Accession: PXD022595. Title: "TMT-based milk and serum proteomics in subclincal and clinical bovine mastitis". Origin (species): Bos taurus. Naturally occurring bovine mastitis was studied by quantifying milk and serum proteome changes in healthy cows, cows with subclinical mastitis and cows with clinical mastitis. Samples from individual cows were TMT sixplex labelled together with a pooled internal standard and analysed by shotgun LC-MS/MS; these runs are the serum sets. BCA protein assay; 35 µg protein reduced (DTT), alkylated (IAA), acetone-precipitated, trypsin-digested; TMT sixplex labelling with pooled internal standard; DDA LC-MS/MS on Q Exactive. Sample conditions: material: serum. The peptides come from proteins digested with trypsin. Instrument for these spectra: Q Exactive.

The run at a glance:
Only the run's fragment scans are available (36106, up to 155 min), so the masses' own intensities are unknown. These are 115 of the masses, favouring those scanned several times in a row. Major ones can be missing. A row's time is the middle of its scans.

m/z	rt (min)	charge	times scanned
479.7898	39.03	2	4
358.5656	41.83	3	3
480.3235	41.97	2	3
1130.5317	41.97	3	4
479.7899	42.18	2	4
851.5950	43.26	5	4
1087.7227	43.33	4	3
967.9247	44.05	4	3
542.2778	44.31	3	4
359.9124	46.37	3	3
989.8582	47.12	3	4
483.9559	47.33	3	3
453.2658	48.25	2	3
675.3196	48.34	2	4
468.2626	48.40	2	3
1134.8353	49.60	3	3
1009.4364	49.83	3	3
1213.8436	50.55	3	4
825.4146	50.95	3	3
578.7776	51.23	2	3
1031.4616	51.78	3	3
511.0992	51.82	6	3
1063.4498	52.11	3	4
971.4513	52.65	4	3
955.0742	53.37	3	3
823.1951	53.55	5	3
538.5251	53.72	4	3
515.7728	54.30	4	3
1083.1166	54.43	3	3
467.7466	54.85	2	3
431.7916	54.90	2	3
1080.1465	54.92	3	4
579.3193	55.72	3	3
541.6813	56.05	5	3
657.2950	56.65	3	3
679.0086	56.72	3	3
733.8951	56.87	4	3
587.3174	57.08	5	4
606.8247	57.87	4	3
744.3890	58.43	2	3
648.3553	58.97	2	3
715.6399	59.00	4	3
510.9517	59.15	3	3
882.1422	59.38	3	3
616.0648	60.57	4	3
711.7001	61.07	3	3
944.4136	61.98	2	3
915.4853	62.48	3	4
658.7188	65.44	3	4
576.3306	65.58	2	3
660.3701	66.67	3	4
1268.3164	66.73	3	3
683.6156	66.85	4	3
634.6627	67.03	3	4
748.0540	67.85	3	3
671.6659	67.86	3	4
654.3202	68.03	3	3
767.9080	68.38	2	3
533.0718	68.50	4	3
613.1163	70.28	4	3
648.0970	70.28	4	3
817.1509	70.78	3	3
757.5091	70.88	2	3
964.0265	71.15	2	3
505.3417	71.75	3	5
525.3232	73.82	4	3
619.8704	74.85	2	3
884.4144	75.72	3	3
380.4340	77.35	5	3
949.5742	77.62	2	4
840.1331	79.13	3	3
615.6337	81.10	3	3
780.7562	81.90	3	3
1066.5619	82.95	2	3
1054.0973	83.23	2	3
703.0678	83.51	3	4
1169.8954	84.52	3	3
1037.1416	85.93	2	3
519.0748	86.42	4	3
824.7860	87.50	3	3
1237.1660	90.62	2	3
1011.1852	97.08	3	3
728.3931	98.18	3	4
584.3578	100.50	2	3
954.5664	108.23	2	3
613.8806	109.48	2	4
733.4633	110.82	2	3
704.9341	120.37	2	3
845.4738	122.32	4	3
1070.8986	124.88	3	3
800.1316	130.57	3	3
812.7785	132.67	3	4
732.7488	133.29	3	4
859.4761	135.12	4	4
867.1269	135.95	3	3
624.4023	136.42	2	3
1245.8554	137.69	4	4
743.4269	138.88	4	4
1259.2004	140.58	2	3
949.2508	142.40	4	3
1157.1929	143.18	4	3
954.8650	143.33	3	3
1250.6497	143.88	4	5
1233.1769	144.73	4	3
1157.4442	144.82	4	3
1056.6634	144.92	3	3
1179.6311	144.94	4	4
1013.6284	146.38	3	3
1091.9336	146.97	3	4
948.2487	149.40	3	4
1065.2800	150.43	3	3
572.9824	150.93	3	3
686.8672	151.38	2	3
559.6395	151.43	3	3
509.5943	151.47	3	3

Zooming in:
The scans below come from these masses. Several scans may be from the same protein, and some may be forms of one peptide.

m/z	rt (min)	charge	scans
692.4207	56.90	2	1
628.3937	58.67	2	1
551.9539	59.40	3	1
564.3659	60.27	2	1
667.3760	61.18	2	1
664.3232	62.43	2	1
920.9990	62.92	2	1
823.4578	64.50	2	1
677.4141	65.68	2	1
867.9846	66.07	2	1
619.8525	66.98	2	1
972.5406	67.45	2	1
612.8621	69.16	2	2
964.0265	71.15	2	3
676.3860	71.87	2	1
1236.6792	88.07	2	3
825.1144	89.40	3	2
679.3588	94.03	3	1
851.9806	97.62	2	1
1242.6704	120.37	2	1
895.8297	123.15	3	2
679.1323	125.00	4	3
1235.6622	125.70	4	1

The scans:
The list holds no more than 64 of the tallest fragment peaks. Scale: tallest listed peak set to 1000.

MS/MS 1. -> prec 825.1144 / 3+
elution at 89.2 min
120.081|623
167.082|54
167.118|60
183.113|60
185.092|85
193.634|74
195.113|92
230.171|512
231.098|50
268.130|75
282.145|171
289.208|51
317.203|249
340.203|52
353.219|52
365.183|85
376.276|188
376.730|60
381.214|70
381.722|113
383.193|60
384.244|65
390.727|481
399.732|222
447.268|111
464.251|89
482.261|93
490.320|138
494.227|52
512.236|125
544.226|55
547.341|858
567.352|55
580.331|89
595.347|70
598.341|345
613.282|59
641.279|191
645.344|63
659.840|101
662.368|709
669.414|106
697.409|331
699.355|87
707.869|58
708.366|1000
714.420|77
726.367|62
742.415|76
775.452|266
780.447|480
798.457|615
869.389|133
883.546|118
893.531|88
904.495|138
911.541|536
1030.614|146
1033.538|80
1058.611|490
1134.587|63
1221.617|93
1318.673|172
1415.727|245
Peptide: (tmt)-SPPSVTLFPPSTEELN(deam)GNK(tmt), probability 99%
Source protein: IGL@ protein (IGL@, Q3T101)
Ions assigned: 120.08 [imm F], 167.08 [internal-PS-H2O], 167.12 [internal-PP-CO], 185.09 [internal-PS], 195.11 [internal-PP], 230.17 [cleaved tag], 231.10 [internal-TE], 282.15 [internal-PPS], 289.21 [a1], 317.20 [b1], 376.28 [y1], 381.21 [internal-PPSV], 383.19 [internal-PPST], 482.26 [internal-PPSVT], 490.32 [y2], 512.24 [internal-PPSTE], 544.23 [internal-PSTEE], 547.34 [y3], 580.33 [b4-H2O], 595.35 [internal-PPSVTL], 598.34 [b4], 641.28 [internal-PPSTEE], 645.34 [y4-NH3], 659.84 [y10^2], 662.37 [y4], 669.41 [a5], 697.41 [b5], 699.36 [y11-H2O^2], 708.37 [y11^2], 775.45 [y5], 780.45 [b6-H2O], 798.46 [b6], 883.55 [a7], 893.53 [b7-H2O], 904.50 [y6], 911.54 [b7], 1030.61 [a8], 1033.54 [y7], 1058.61 [b8], 1134.59 [y8], 1221.62 [y9], 1318.67 [y10], 1415.73 [y11]

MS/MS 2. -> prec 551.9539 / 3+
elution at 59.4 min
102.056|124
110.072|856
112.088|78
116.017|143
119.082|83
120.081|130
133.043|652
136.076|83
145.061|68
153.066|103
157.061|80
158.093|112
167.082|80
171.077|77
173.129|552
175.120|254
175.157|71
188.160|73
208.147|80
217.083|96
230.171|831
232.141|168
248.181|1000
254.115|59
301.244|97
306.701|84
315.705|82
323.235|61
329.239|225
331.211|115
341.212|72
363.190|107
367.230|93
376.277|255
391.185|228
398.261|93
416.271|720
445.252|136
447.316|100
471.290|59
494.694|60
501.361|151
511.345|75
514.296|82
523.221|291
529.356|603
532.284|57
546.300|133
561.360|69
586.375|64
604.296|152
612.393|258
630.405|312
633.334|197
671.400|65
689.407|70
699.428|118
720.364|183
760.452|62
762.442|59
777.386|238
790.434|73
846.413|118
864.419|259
Peptide: (tmt)-VSITC(cam)SGSSSNIGR, probability 99%
Source protein: a variant or close relative of IGL@ protein (IGL@, Q3T101)
Ions assigned: 112.09 [imm R-NH3], 133.04 [imm C(cam)], 158.09 [y1-NH3], 175.12 [y1], 230.17 [cleaved tag], 232.14 [y2], 301.24 [a1], 329.24 [b1], 398.26 [b2-H2O], 416.27 [b2], 501.36 [a3], 511.35 [b3-H2O], 529.36 [b3], 546.30 [y5], 612.39 [b4-H2O], 630.41 [b4], 633.33 [y6], 720.36 [y7], 762.44 [a5], 777.39 [y8], 790.43 [b5], 846.41 [y9-H2O], 864.42 [y9]

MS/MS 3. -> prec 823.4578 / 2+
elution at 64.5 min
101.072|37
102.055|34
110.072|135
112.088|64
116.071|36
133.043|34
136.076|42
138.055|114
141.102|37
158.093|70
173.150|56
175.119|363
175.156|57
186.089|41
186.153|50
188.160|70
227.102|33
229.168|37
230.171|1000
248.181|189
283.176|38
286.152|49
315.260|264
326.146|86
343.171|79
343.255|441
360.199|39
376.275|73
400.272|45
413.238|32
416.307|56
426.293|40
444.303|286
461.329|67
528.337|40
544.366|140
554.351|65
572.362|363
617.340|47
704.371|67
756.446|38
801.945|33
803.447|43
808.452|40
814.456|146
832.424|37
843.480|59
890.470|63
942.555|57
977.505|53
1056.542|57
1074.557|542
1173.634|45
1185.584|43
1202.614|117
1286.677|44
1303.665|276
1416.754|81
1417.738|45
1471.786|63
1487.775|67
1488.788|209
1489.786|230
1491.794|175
Peptide: (tmt)-LTQPSSVSGSLGQR, probability 99%
Source protein: IGL@ protein (IGL@, Q3T101)
Ions assigned: 101.07 [imm Q], 112.09 [imm R-NH3], 158.09 [y1-NH3], 175.12 [y1], 186.09 [internal-GQ], 230.17 [cleaved tag], 286.15 [y2-NH3], 315.26 [a1], 343.17 [y3-NH3], 343.26 [b1], 360.20 [y3], 416.31 [a2], 426.29 [b2-H2O], 444.30 [b2], 544.37 [a3], 554.35 [b3-H2O], 572.36 [b3], 617.34 [y6], 704.37 [y7], 756.45 [b5], 803.45 [y8], 814.46 [precursor-H2O^2], 843.48 [b6], 890.47 [y9], 942.56 [b7], 977.51 [y10], 1056.54 [y11-H2O], 1074.56 [y11], 1173.63 [b10], 1185.58 [y12-NH3], 1202.61 [y12], 1303.67 [y13], 1471.79 [b13]

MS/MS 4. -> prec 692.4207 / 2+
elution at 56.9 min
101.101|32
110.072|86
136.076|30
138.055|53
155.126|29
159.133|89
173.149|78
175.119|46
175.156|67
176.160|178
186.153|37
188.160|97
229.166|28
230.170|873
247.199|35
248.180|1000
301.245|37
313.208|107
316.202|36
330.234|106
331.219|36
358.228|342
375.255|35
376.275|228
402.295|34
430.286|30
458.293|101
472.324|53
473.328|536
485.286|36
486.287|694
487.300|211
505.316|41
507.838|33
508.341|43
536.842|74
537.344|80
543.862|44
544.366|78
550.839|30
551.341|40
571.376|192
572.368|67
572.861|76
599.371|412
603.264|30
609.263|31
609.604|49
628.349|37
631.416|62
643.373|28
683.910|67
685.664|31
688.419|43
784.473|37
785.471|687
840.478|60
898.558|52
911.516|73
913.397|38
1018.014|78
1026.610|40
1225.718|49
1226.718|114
Peptide: (tmt)-QQIPGSAPK(tmt), probability 98%
Source protein: a variant or close relative of IGL@ protein (IGL@, Q3T101)
Ions assigned: 230.17 [cleaved tag], 316.20 [y4^2], 330.23 [a1], 358.23 [b1], 376.28 [y1], 458.29 [a2], 473.33 [y2], 486.29 [b2], 544.37 [y3], 571.38 [a3], 599.37 [b3], 683.91 [precursor-NH3^2], 688.42 [y5], 785.47 [y6], 840.48 [b6], 898.56 [y7], 911.52 [b7], 1026.61 [y8]

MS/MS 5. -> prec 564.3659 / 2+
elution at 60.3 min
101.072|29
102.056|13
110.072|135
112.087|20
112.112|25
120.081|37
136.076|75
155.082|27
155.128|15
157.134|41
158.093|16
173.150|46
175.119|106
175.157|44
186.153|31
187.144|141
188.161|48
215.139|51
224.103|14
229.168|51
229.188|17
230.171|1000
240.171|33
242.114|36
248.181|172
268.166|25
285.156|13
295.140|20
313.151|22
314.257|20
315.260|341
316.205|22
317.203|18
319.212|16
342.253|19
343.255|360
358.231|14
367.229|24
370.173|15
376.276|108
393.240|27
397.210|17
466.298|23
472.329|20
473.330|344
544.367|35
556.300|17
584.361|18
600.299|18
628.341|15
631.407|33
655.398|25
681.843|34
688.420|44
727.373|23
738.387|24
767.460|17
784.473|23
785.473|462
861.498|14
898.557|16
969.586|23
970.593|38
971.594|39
Compared with scan 4, the neutral mass is about 256.11 Da lighter. Shared peaks include scan 4's y1, y2, y3, y4^2, y5 and y6. Shifted by that mass: scan 4's b3 to 343.26 (b1 here), b6 to 584.36 (b4 here), b7 to 655.40 (b5 here).
Peptide: (tmt)-IPGSAPK(tmt), probability 98%
Source protein: a variant or close relative of IGL@ protein (IGL@, Q3T101)
Ions assigned: 224.10 [internal-PGS-H2O], 230.17 [cleaved tag], 242.11 [internal-PGS], 313.15 [internal-PGSA], 315.26 [a1], 316.21 [y4^2], 343.26 [b1], 376.28 [y1], 393.24 [y6^2], 473.33 [y2], 544.37 [y3], 584.36 [b4], 655.40 [b5], 688.42 [y5], 767.46 [y6-H2O], 785.47 [y6]

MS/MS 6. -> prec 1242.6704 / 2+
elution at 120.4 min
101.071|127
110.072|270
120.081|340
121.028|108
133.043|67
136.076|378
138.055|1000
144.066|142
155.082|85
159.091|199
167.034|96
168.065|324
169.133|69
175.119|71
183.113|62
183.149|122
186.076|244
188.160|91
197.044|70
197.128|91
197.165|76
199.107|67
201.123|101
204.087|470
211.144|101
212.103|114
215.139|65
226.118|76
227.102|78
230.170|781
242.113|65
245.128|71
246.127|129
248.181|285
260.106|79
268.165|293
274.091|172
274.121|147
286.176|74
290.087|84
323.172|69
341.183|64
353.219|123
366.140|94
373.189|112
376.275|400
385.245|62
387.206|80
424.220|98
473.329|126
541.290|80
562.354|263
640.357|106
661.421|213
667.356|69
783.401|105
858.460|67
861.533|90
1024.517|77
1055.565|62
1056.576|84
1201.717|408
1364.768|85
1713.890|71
Peptide: ATLVC(cam)LISDFYPGSVTVVWK(tmt), probability 99%
Source protein: IGL@ protein (IGL@, Q3T101)
Ions assigned: 120.08 [imm F], 133.04 [imm C(cam)], 136.08 [imm Y], 155.08 [b2-H2O], 159.09 [imm W], 230.17 [cleaved tag], 242.11 [internal-PGS], 268.17 [b3-H2O], 286.18 [b3], 341.18 [internal-PGSV], 373.19 [internal-LVC(cam)], 376.28 [y1], 385.25 [b4], 387.21 [internal-C(cam)LI], 562.35 [y2], 640.36 [b6-H2O], 661.42 [y3], 858.46 [b8], 861.53 [y5], 1201.72 [y9], 1364.77 [y10], 1713.89 [y13]

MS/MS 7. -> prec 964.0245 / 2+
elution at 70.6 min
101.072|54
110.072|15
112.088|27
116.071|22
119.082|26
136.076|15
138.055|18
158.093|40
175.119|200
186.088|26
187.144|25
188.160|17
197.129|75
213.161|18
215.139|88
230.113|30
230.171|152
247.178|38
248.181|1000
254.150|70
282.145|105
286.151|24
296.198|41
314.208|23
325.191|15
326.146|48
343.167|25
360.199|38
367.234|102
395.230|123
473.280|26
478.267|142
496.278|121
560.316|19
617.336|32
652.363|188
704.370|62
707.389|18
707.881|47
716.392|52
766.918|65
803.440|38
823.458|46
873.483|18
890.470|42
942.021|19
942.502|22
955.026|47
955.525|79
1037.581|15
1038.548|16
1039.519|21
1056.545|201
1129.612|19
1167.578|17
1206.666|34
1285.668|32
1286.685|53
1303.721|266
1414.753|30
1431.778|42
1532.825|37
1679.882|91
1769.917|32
Against scan 3, the neutral mass is about 281.13 Da heavier. The peaks in common include scan 3's y1, y3, y6, y7, y8 and y9. Moved by the same mass: scan 3's b5 to 1037.58 (b8 here).
Peptide: (tmt)-QAVLTQ(-nh3)PSSVSGSLGQR, probability 55% or (tmt)-Q(-nh3)AVLTQPSSVSGSLGQR, probability 10% or other, probability 35%
The site of the modification is ambiguous.
Source protein: IGL@ protein (IGL@, Q3T101), if the peptide is right
Ions assigned, taking the likeliest candidate: 101.07 [imm Q], 112.09 [imm R-NH3], 158.09 [y1-NH3], 175.12 [y1], 230.17 [cleaved tag], 286.15 [y2-NH3], 296.20 [internal-VLT-H2O], 314.21 [internal-VLT], 360.20 [y3], 473.28 [y4], 560.32 [y5], 617.34 [y6], 704.37 [y7], 803.44 [y8], 890.47 [y9], 955.03 [precursor-H2O^2], 955.53 [precursor-H2O^2 isotope], 1037.58 [b8], 1056.55 [y11-H2O], 1167.58 [y12-H2O], 1206.67 [b10-NH3]

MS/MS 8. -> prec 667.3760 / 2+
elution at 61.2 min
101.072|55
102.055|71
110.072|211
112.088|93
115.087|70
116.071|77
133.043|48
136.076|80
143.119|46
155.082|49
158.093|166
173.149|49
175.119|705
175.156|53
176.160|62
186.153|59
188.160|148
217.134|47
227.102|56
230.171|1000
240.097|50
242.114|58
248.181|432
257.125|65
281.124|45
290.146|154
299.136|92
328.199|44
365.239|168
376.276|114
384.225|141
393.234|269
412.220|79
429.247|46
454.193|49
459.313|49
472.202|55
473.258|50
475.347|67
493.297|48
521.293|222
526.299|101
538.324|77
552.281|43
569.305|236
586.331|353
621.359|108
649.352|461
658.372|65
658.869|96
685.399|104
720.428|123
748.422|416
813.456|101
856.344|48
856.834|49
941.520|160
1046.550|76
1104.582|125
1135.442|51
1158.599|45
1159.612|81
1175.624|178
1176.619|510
Peptide: (tmt)-YQQVPGSGLR, probability 99%
Source protein: a variant or close relative of IGL@ protein (IGL@, Q3T101)
Ions assigned: 101.07 [imm Q], 112.09 [imm R-NH3], 136.08 [imm Y], 155.08 [internal-PG], 158.09 [y1-NH3], 175.12 [y1], 230.17 [cleaved tag], 242.11 [internal-PGS], 257.13 [internal-QQ], 299.14 [internal-PGSG], 328.20 [y3-NH3], 365.24 [a1], 393.23 [b1], 412.22 [internal-PGSGL], 493.30 [a2], 521.29 [b2], 569.31 [y6-NH3], 586.33 [y6], 621.36 [a3], 649.35 [b3], 658.37 [precursor-H2O^2], 658.87 [precursor-NH3^2], 685.40 [y7], 720.43 [a4], 748.42 [b4], 813.46 [y8], 941.52 [y9], 1046.55 [b8]

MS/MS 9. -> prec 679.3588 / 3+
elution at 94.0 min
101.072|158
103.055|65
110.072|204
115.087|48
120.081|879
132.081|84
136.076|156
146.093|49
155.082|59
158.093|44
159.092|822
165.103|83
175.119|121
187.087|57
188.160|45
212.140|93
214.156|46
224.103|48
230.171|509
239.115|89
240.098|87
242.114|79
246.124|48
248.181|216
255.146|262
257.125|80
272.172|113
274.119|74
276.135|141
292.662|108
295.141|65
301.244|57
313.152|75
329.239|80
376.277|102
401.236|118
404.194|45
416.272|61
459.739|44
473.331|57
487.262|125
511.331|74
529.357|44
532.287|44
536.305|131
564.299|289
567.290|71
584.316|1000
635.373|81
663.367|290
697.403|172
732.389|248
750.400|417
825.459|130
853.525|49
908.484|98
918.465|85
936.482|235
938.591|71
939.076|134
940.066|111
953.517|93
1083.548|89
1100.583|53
Peptide: (tmt)-GNYVSWFQQIPGSAPR, probability 99%
Source protein: a variant or close relative of IGL@ protein (IGL@, Q3T101)
Ions assigned: 101.07 [imm Q], 120.08 [imm F], 136.08 [imm Y], 155.08 [internal-PG], 158.09 [y1-NH3], 159.09 [imm W], 175.12 [y1], 224.10 [internal-PGS-H2O], 230.17 [cleaved tag], 242.11 [internal-PGS], 246.12 [internal-SW-CO], 255.15 [y2-NH3], 257.13 [internal-QQ], 272.17 [y2], 274.12 [internal-SW], 276.14 [internal-FQ], 292.66 [y6^2], 313.15 [internal-PGSA], 401.24 [b2], 404.19 [internal-FQQ], 487.26 [y5], 536.31 [a3], 564.30 [b3], 567.29 [y6-NH3], 584.32 [y6], 635.37 [a4], 663.37 [b4], 697.40 [y7], 732.39 [b5-H2O], 750.40 [b5], 825.46 [y8], 908.48 [a6], 918.47 [b6-H2O], 936.48 [b6], 953.52 [y9], 1083.55 [b7], 1100.58 [y10]

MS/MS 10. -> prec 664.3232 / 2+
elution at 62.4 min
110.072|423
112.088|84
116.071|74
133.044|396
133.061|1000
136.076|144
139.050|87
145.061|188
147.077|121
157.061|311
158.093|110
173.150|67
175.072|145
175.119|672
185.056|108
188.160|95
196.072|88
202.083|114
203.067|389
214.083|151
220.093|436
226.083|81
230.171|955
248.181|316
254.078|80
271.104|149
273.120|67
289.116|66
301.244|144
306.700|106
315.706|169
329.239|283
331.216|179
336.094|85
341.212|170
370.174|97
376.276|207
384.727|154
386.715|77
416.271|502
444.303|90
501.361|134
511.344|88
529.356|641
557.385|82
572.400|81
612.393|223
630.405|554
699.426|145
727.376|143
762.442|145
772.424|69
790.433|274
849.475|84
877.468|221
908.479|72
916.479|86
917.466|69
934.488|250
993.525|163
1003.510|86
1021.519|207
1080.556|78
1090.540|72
Against scan 2, the neutral mass is about 326.21 Da lighter. Shared peaks include that scan's b1, b2, b3, b4 and b5. Shifted by that mass: scan 2's y5 to 220.09 (y2 here).
Peptide: (tmt)-VSITC(cam)SGSSSN, probability 99%
Source protein: IGL@ protein (IGL@, Q3T101)
Ions assigned: 133.04 [imm C(cam)], 133.06 [y1], 145.06 [internal-SG], 147.08 [internal-SS-CO], 157.06 [internal-SS-H2O], 175.07 [internal-SS], 202.08 [y2-H2O], 203.07 [y2-NH3], 220.09 [y2], 230.17 [cleaved tag], 289.12 [y3-H2O], 301.24 [a1], 329.24 [b1], 416.27 [b2], 501.36 [a3], 511.34 [b3-H2O], 529.36 [b3], 612.39 [b4-H2O], 630.41 [b4], 762.44 [a5], 772.42 [b5-H2O], 790.43 [b5], 849.48 [a6], 877.47 [b6], 916.48 [b7-H2O], 934.49 [b7], 993.53 [a8], 1003.51 [b8-H2O], 1021.52 [b8], 1090.54 [b9-H2O]

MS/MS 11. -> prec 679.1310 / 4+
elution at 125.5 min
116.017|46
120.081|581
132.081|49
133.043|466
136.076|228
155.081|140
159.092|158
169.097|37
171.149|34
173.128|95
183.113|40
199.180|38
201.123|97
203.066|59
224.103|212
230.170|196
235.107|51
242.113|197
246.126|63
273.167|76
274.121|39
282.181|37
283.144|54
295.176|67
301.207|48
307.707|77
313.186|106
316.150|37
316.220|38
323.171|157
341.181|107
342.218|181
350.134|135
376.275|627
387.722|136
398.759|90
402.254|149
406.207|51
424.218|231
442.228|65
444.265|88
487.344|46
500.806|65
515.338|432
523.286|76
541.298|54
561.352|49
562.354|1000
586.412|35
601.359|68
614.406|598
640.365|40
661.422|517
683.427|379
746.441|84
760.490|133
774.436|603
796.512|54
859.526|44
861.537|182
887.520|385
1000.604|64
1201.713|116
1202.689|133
Compared with scan 6, the neutral mass is about 229.17 Da heavier. Shared peaks include that scan's y1, y2, y3, y5 and y9. Shifted by that mass: that scan's b3 to 515.34, b4 to 614.41.
Peptide: (tmt)-ATLVC(cam)LISDFYPGSVTVVWK(tmt), probability 99%
Source protein: IGL@ protein (IGL@, Q3T101)
Ions assigned: 120.08 [imm F], 133.04 [imm C(cam)], 136.08 [imm Y], 155.08 [internal-PG], 159.09 [imm W], 173.13 [internal-IS-CO], 183.11 [internal-IS-H2O], 201.12 [internal-IS], 203.07 [internal-SD], 224.10 [internal-PGS-H2O], 230.17 [cleaved tag], 242.11 [internal-PGS], 246.13 [internal-C(cam)L-CO], 273.17 [y2-NH3^2], 274.12 [internal-C(cam)L], 301.21 [b1], 316.15 [internal-ISD], 341.18 [internal-PGSV], 350.13 [internal-SDF], 376.28 [y1], 402.25 [b2], 442.23 [internal-PGSVT], 487.34 [a3], 515.34 [b3], 541.30 [internal-PGSVTV], 562.35 [y2], 586.41 [a4], 601.36 [y9^2], 614.41 [b4], 661.42 [y3], 746.44 [a5], 760.49 [y4], 774.44 [b5], 859.53 [a6], 861.54 [y5], 887.52 [b6], 1000.60 [b7], 1201.71 [y9]

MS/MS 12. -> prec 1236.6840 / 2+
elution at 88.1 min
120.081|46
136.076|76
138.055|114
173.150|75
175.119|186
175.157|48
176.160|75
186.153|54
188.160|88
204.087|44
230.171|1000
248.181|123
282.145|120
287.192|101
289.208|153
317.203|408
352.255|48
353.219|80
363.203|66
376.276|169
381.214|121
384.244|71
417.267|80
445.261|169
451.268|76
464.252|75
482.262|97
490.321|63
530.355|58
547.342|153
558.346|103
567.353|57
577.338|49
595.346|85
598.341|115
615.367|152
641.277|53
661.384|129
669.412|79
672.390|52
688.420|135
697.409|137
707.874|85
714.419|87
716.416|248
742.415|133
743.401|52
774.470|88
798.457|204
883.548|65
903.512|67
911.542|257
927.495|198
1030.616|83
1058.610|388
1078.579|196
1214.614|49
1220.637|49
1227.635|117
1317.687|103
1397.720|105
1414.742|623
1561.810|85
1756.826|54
Compared with scan 1, the neutral mass is about 0.97 Da lighter. Shared peaks include scan 1's b4, b5, b6, b7, b8, y1, y2 and y3. Moved by the same mass: scan 1's y5 to 774.47, y6 to 903.51, y9 to 1220.64, y10 to 1317.69, y11 to 1414.74.
Peptide: (tmt)-SPPSVTLFPPSTEELNGNK(tmt), probability 90%
Source protein: IGL@ protein (IGL@, Q3T101)
Ions assigned: 120.08 [imm F], 230.17 [cleaved tag], 282.15 [internal-PPS], 289.21 [a1], 317.20 [b1], 376.28 [y1], 381.21 [internal-PPSV], 482.26 [internal-PPSVT], 490.32 [y2], 547.34 [y3], 595.35 [internal-PPSVTL], 598.34 [b4], 641.28 [internal-PPSTEE], 661.38 [y4], 669.41 [a5], 697.41 [b5], 707.87 [y11^2], 774.47 [y5], 798.46 [b6], 883.55 [a7], 903.51 [y6], 911.54 [b7], 1030.62 [a8], 1058.61 [b8], 1078.58 [y18^2], 1220.64 [y9], 1317.69 [y10], 1397.72 [y11-NH3], 1414.74 [y11], 1561.81 [y12]
Likely interfering peptide: (tmt)-GGTLGTPQTGSENDALYEYLR, 2+, precursor 1236.12. Ions: 175.12 [y1], 445.26 [b3], 451.27 [y3], 558.35 [b4], 615.37 [b5], 716.42 [b6], 927.50 [y7]

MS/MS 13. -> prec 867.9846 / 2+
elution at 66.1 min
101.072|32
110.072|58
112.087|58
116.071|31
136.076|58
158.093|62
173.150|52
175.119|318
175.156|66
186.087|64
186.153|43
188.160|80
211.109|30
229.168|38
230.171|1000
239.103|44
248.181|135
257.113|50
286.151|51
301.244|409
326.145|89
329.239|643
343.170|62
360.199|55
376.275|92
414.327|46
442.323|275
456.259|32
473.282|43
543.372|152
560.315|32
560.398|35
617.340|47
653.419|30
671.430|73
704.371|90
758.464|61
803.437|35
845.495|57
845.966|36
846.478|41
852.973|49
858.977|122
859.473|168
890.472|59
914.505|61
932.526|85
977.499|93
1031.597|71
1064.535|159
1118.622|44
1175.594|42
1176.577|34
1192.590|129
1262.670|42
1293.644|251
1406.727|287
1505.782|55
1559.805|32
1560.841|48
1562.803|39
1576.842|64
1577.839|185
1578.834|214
Peptide: (tmt)-VLTQSSSVSGSLGQR, probability 99%
Source protein: a variant or close relative of IGL@ protein (IGL@, Q3T101)
Ions assigned: 101.07 [imm Q], 112.09 [imm R-NH3], 158.09 [y1-NH3], 175.12 [y1], 186.09 [internal-GQ], 230.17 [cleaved tag], 286.15 [y2-NH3], 301.24 [a1], 329.24 [b1], 343.17 [y3-NH3], 360.20 [y3], 414.33 [a2], 442.32 [b2], 456.26 [y4-NH3], 473.28 [y4], 543.37 [b3], 560.32 [y5], 617.34 [y6], 653.42 [b4-H2O], 671.43 [b4], 704.37 [y7], 758.46 [b5], 803.44 [y8], 845.50 [b6], 858.98 [precursor-H2O^2], 859.47 [precursor-NH3^2], 890.47 [y9], 914.51 [b7-H2O], 932.53 [b7], 977.50 [y10], 1031.60 [b8], 1064.54 [y11], 1118.62 [b9], 1192.59 [y12], 1262.67 [b11], 1293.64 [y13], 1406.73 [y14], 1560.84 [b14]

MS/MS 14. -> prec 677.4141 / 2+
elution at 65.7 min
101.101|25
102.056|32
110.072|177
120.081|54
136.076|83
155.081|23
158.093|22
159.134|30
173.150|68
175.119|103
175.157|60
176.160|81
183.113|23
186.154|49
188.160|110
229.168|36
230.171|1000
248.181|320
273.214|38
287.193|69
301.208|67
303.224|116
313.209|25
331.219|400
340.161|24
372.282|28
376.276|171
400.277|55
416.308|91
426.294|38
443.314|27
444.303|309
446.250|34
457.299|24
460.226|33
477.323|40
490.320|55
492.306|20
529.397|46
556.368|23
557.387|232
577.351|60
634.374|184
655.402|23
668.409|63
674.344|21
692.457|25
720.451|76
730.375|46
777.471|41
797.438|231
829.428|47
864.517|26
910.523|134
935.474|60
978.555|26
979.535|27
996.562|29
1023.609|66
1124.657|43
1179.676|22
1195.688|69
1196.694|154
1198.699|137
Peptide: (tmt)-TIIYGNSK(tmt), probability 95%
Source protein: a variant or close relative of IGL@ protein (IGL@, Q3T101)
Ions assigned: 136.08 [imm Y], 230.17 [cleaved tag], 303.22 [a1], 331.22 [b1], 376.28 [y1], 416.31 [a2], 426.29 [b2-H2O], 444.30 [b2], 529.40 [a3], 557.39 [b3], 577.35 [y3], 634.37 [y4], 668.41 [precursor-H2O^2], 692.46 [a4], 720.45 [b4], 777.47 [b5], 797.44 [y5], 910.52 [y6], 978.56 [b7], 1023.61 [y7]

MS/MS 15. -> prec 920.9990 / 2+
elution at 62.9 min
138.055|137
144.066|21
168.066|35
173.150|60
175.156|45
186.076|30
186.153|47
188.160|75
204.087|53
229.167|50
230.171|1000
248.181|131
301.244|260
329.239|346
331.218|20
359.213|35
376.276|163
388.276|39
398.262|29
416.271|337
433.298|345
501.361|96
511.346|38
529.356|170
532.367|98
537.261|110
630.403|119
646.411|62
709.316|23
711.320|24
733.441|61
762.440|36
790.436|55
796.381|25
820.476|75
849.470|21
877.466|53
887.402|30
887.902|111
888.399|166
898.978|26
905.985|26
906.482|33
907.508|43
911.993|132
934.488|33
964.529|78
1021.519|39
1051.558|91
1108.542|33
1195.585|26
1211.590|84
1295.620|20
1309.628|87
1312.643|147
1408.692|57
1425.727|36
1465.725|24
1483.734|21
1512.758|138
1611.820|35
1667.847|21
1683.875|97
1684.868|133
Relative to scan 10, this peptide measures about 513.35 Da heavier. The peaks in common include scan 10's b1, b2, b3, b4, b5, b6, b7 and b8. Moved by the same mass: scan 10's y1 to 646.41 (y4 here), y2 to 733.44 (y5 here).
Peptide: (tmt)-VSITC(cam)SGSSSNVGK(tmt), probability 99%
Source protein: a variant or close relative of IGL@ protein (IGL@, Q3T101)
Ions assigned: 230.17 [cleaved tag], 301.24 [a1], 329.24 [b1], 376.28 [y1], 388.28 [a2], 398.26 [b2-H2O], 416.27 [b2], 433.30 [y2], 501.36 [a3], 511.35 [b3-H2O], 529.36 [b3], 532.37 [y3], 630.40 [b4], 646.41 [y4], 733.44 [y5], 762.44 [a5], 790.44 [b5], 820.48 [y6], 849.47 [a6], 877.47 [b6], 907.51 [y7], 911.99 [precursor-H2O^2], 934.49 [b7], 964.53 [y8], 1021.52 [b8], 1051.56 [y9], 1195.59 [b10], 1211.59 [y10], 1295.62 [y11-NH3], 1309.63 [b11], 1312.64 [y11], 1408.69 [b12], 1425.73 [y12], 1465.73 [b13], 1512.76 [y13]

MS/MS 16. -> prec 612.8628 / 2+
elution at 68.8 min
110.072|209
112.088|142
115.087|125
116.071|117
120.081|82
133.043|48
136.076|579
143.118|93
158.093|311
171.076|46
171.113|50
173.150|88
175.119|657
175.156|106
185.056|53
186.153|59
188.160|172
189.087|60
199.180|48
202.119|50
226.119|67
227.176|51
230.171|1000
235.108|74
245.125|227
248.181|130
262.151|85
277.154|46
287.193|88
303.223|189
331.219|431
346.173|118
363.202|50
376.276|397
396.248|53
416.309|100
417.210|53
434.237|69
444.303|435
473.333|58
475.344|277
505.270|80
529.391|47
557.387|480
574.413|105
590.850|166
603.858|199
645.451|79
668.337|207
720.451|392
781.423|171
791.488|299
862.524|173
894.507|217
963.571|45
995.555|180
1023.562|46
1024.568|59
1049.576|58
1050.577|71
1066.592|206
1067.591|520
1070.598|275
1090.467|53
Peptide: (tmt)-TLIYAATSR, probability 99%
Source protein: a variant or close relative of IGL@ protein (IGL@, Q3T101)
Ions assigned: 112.09 [imm R-NH3], 136.08 [imm Y], 158.09 [y1-NH3], 171.08 [internal-TS-H2O], 175.12 [y1], 189.09 [internal-TS], 199.18 [internal-LI-CO], 227.18 [internal-LI], 230.17 [cleaved tag], 235.11 [internal-YA], 245.13 [y2-NH3], 262.15 [y2], 277.15 [internal-IY], 303.22 [a1], 331.22 [b1], 346.17 [y3-NH3], 363.20 [y3], 416.31 [a2], 417.21 [y4-NH3], 434.24 [y4], 444.30 [b2], 505.27 [y5], 529.39 [a3], 557.39 [b3], 603.86 [precursor-H2O^2], 668.34 [y6], 720.45 [b4], 781.42 [y7], 791.49 [b5], 862.52 [b6], 894.51 [y8], 963.57 [b7]

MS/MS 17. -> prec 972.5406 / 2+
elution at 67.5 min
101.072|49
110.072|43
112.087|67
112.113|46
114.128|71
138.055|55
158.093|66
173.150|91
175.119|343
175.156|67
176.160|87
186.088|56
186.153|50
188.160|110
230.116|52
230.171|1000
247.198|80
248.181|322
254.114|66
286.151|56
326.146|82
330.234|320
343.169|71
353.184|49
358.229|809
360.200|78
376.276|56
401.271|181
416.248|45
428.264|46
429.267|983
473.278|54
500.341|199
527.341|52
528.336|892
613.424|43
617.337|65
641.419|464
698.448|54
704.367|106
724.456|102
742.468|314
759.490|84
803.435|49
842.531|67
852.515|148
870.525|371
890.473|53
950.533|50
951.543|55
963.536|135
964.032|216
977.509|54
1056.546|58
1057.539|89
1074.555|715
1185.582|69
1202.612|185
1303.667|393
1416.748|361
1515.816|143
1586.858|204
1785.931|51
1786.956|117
Relative to scan 3, this peptide measures about 298.17 Da heavier. Shared peaks include scan 3's y6, y7, y8, y9, y10, y11, y12 and y13. Moved by the same mass: scan 3's b1 to 641.42 (b4 here), b2 to 742.47 (b5 here), b3 to 870.53 (b6 here).
Peptide: (tmt)-QAVLTQPSSVSGSLGQR, probability 99%
Source protein: IGL@ protein (IGL@, Q3T101)
Ions assigned: 101.07 [imm Q], 112.09 [imm R-NH3], 158.09 [y1-NH3], 175.12 [y1], 186.09 [internal-GQ], 230.12 [internal-TQ], 230.17 [cleaved tag], 286.15 [y2-NH3], 330.23 [a1], 343.17 [y3-NH3], 358.23 [b1], 360.20 [y3], 401.27 [a2], 429.27 [b2], 500.34 [a3], 528.34 [b3], 613.42 [a4], 617.34 [y6], 641.42 [b4], 704.37 [y7], 724.46 [b5-H2O], 742.47 [b5], 803.44 [y8], 842.53 [a6], 852.52 [b6-H2O], 870.53 [b6], 890.47 [y9], 963.54 [precursor-H2O^2], 964.03 [precursor-NH3^2], 977.51 [y10], 1056.55 [y11-H2O], 1074.56 [y11], 1185.58 [y12-NH3], 1202.61 [y12], 1303.67 [y13], 1416.75 [y14], 1515.82 [y15], 1586.86 [y16]

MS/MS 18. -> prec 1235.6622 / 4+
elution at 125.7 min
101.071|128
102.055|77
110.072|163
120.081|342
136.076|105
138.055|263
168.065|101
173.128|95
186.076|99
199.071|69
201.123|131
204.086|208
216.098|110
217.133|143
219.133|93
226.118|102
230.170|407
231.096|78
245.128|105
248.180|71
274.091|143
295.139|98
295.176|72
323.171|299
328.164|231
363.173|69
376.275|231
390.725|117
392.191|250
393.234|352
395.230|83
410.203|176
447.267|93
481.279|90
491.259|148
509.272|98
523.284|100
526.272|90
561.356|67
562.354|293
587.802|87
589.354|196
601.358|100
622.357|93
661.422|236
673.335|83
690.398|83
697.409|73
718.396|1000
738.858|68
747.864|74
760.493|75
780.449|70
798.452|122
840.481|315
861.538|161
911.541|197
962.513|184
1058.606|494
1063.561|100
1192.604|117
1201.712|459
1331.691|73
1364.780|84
Peptide: (tmt)-SPPSVTLFPPSTEELN(deam)GNK(tmt)ATLVC(cam)LISDFYPGSVTVVWK(tmt) picked at isotope +1, probability 70% or (tmt)-SPPSVTLFPPSTEELNGN(deam)K(tmt)ATLVC(cam)LISDFYPGSVTVVWK(tmt) picked at isotope +1, probability 10% or (tmt)-SPPSVTLFPPSTEELNGNK(tmt)ATLVC(cam)LISDFYPGSVTVVWK(tmt) picked at isotope +2, probability 5%
The 1 Da shift has two readings: isotope or deamidation.
Source protein: IGL@ protein (IGL@, Q3T101)
Ions assigned, taking the likeliest candidate: 102.06 [imm E], 120.08 [imm F], 136.08 [imm Y], 230.17 [cleaved tag], 376.28 [y1], 562.35 [y2], 601.36 [y9^2], 661.42 [y3], 697.41 [b5], 760.49 [y4], 780.45 [b6-H2O], 798.45 [b6], 861.54 [y5], 911.54 [b7], 1058.61 [b8], 1201.71 [y9], 1364.78 [y10]

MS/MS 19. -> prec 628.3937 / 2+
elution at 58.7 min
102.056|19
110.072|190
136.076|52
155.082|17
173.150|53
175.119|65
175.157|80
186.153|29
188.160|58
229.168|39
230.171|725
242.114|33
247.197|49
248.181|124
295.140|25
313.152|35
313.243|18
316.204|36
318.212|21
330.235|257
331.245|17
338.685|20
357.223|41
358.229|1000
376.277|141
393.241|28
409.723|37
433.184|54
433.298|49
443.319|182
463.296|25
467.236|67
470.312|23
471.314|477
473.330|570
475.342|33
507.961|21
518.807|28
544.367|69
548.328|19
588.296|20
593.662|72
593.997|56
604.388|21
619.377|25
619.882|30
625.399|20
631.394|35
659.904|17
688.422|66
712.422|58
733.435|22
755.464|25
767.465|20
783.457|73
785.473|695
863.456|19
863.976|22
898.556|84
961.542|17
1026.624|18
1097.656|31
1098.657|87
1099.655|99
Against scan 4, the neutral mass is about 128.05 Da lighter. Recurring here: scan 4's b1, y1, y2, y3, y4^2, y5, y6 and y7. Shifted by that mass: scan 4's b3 to 471.31 (b2 here), b6 to 712.42 (b5 here), b7 to 783.46 (b6 here).
Peptide: (tmt)-QIPGSAPK(tmt), probability 95%
Source protein: a variant or close relative of IGL@ protein (IGL@, Q3T101)
Ions assigned: 155.08 [internal-PG], 230.17 [cleaved tag], 242.11 [internal-PGS], 313.15 [internal-PGSA], 316.20 [y4^2], 330.24 [a1], 358.23 [b1], 376.28 [y1], 393.24 [y6^2], 443.32 [a2], 471.31 [b2], 473.33 [y2], 544.37 [y3], 619.88 [precursor-NH3^2], 631.39 [y4], 688.42 [y5], 712.42 [b5], 755.46 [a6], 767.47 [y6-H2O], 783.46 [b6], 785.47 [y6], 898.56 [y7]

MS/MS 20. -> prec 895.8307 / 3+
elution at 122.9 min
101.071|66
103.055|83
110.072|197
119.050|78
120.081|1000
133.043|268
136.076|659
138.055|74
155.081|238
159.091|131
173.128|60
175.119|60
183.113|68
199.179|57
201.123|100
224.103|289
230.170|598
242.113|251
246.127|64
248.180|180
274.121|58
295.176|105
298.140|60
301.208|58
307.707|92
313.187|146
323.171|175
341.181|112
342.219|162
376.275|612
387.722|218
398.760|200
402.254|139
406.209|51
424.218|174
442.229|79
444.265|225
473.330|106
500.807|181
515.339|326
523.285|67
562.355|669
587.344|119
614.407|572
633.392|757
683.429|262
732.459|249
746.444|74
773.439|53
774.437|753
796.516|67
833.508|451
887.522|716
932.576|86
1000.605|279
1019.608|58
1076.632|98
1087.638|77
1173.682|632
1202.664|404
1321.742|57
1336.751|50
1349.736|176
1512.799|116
Peptide: (tmt)-ATLVC(cam)LISDFYPGSVTVAWK(tmt), probability 99%
Source protein: a variant or close relative of IGL@ protein (IGL@, Q3T101)
Ions assigned: 120.08 [imm F], 133.04 [imm C(cam)], 136.08 [imm Y], 155.08 [internal-PG], 159.09 [imm W], 173.13 [internal-IS-CO], 183.11 [internal-IS-H2O], 201.12 [internal-IS], 224.10 [internal-PGS-H2O], 230.17 [cleaved tag], 242.11 [internal-PGS], 246.13 [internal-C(cam)L-CO], 274.12 [internal-C(cam)L], 301.21 [b1], 341.18 [internal-PGSV], 376.28 [y1], 402.25 [b2], 442.23 [internal-PGSVT], 515.34 [b3], 562.36 [y2], 587.34 [y9^2], 614.41 [b4], 633.39 [y3], 732.46 [y4], 746.44 [a5], 774.44 [b5], 833.51 [y5], 887.52 [b6], 932.58 [y6], 1000.61 [b7], 1019.61 [y7], 1076.63 [y8], 1087.64 [b8], 1173.68 [y9], 1202.66 [b9], 1321.74 [a10], 1336.75 [y10], 1349.74 [b10], 1512.80 [b11]

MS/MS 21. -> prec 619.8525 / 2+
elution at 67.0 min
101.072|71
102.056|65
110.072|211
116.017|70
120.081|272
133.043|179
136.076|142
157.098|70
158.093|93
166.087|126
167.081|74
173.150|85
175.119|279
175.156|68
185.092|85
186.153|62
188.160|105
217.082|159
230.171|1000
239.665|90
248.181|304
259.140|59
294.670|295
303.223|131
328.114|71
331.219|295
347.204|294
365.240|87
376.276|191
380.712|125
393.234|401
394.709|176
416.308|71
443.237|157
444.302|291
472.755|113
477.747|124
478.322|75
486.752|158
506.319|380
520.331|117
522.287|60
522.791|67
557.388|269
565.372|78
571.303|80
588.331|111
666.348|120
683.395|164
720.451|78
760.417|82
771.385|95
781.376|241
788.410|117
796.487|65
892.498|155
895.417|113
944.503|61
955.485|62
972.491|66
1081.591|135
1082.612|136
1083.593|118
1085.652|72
Peptide: (tmt)-TLIYGDATR, probability 99%
Source protein: a variant or close relative of IGL@ protein (IGL@, Q3T101)
Ions assigned: 136.08 [imm Y], 158.09 [y1-NH3], 175.12 [y1], 230.17 [cleaved tag], 259.14 [y2-NH3], 303.22 [a1], 331.22 [b1], 347.20 [y3], 416.31 [a2], 444.30 [b2], 557.39 [b3], 720.45 [b4], 892.50 [b6]

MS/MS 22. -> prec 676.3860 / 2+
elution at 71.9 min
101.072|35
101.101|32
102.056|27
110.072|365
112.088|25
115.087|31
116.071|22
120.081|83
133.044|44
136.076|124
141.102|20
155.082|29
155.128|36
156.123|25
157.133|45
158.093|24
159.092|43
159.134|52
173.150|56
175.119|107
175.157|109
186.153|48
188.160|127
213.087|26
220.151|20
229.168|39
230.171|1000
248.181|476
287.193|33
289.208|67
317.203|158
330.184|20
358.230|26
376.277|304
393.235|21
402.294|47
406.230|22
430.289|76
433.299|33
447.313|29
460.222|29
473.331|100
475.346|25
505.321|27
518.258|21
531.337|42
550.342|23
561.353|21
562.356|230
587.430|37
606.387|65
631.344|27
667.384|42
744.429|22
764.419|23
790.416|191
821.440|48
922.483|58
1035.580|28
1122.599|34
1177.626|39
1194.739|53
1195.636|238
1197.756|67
Peptide: (tmt)-SLTGSDWK(tmt), probability 99%
Source protein: a variant or close relative of IGL@ protein (IGL@, Q3T101)
Ions assigned: 159.09 [imm W], 230.17 [cleaved tag], 289.21 [a1], 317.20 [b1], 376.28 [y1], 402.29 [a2], 430.29 [b2], 531.34 [b3], 562.36 [y2], 667.38 [precursor-H2O^2], 764.42 [y4], 790.42 [b6], 821.44 [y5], 922.48 [y6], 1035.58 [y7]

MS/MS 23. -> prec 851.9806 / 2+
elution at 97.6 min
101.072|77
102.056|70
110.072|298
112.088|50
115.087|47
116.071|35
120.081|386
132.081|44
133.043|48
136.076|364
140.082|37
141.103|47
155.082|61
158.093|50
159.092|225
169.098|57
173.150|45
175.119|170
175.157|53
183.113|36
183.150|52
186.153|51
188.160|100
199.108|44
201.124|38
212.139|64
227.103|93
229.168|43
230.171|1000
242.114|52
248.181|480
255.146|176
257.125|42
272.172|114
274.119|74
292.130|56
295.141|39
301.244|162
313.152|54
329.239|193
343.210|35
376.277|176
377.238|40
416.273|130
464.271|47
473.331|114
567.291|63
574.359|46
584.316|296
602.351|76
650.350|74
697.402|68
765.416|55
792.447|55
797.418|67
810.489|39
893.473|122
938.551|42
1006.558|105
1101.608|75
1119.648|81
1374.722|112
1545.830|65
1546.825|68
Peptide: (tmt)-VSWYQLIPGSAPR, probability 99%
Source protein: IGL@ protein (IGL@, Q3T101)
Ions assigned: 101.07 [imm Q], 112.09 [imm R-NH3], 136.08 [imm Y], 158.09 [y1-NH3], 159.09 [imm W], 175.12 [y1], 230.17 [cleaved tag], 242.11 [internal-PGS], 255.15 [y2-NH3], 272.17 [y2], 301.24 [a1], 313.15 [internal-PGSA], 329.24 [b1], 343.21 [y3], 416.27 [b2], 567.29 [y6-NH3], 574.36 [a3], 584.32 [y6], 602.35 [b3], 697.40 [y7], 765.42 [b4], 810.49 [y8], 893.47 [b5], 938.55 [y9], 1006.56 [b6], 1101.61 [y10], 1119.65 [b7], 1374.72 [y12]

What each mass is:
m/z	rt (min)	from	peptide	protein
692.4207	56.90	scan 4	(tmt)-QQIPGSAPK(tmt)	a variant or close relative of IGL@
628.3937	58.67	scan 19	(tmt)-QIPGSAPK(tmt)	a variant or close relative of IGL@
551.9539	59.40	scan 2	(tmt)-VSITC(cam)SGSSSNIGR	a variant or close relative of IGL@
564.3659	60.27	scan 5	(tmt)-IPGSAPK(tmt)	a variant or close relative of IGL@
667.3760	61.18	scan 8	(tmt)-YQQVPGSGLR	a variant or close relative of IGL@
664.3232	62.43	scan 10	(tmt)-VSITC(cam)SGSSSN	IGL@
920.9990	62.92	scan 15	(tmt)-VSITC(cam)SGSSSNVGK(tmt)	a variant or close relative of IGL@
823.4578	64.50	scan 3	(tmt)-LTQPSSVSGSLGQR	IGL@
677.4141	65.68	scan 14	(tmt)-TIIYGNSK(tmt)	a variant or close relative of IGL@
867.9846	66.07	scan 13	(tmt)-VLTQSSSVSGSLGQR	a variant or close relative of IGL@
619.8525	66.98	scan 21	(tmt)-TLIYGDATR	a variant or close relative of IGL@
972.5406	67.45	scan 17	(tmt)-QAVLTQPSSVSGSLGQR	IGL@
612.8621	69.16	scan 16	(tmt)-TLIYAATSR	a variant or close relative of IGL@
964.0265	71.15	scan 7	(tmt)-QAVLTQ(-nh3)PSSVSGSLGQR (uncertain)	IGL@, if the peptide is right
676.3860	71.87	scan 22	(tmt)-SLTGSDWK(tmt)	a variant or close relative of IGL@
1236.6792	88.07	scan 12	(tmt)-SPPSVTLFPPSTEELNGNK(tmt)	IGL@
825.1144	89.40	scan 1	(tmt)-SPPSVTLFPPSTEELN(deam)GNK(tmt)	IGL@
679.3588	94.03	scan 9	(tmt)-GNYVSWFQQIPGSAPR	a variant or close relative of IGL@
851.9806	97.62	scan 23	(tmt)-VSWYQLIPGSAPR	IGL@
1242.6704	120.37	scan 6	ATLVC(cam)LISDFYPGSVTVVWK(tmt)	IGL@
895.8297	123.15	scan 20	(tmt)-ATLVC(cam)LISDFYPGSVTVAWK(tmt)	a variant or close relative of IGL@
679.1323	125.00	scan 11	(tmt)-ATLVC(cam)LISDFYPGSVTVVWK(tmt)	IGL@
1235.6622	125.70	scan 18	(tmt)-SPPSVTLFPPSTEELN(deam)GNK(tmt)ATLVC(cam)LISDFYPGSVTVVWK(tmt) picked at isotope +1 (uncertain)	IGL@

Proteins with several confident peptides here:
- Scans 1, 2, 3, 4, 5, 6, 8, 9, 10, 11, 12, 13, 14, 15, 16, 17, 18, 19, 20, 21, 22 and 23: 20 peptides of IGL@ protein (IGL@, Q3T101) or of its close relatives. Scan 7 may belong here too.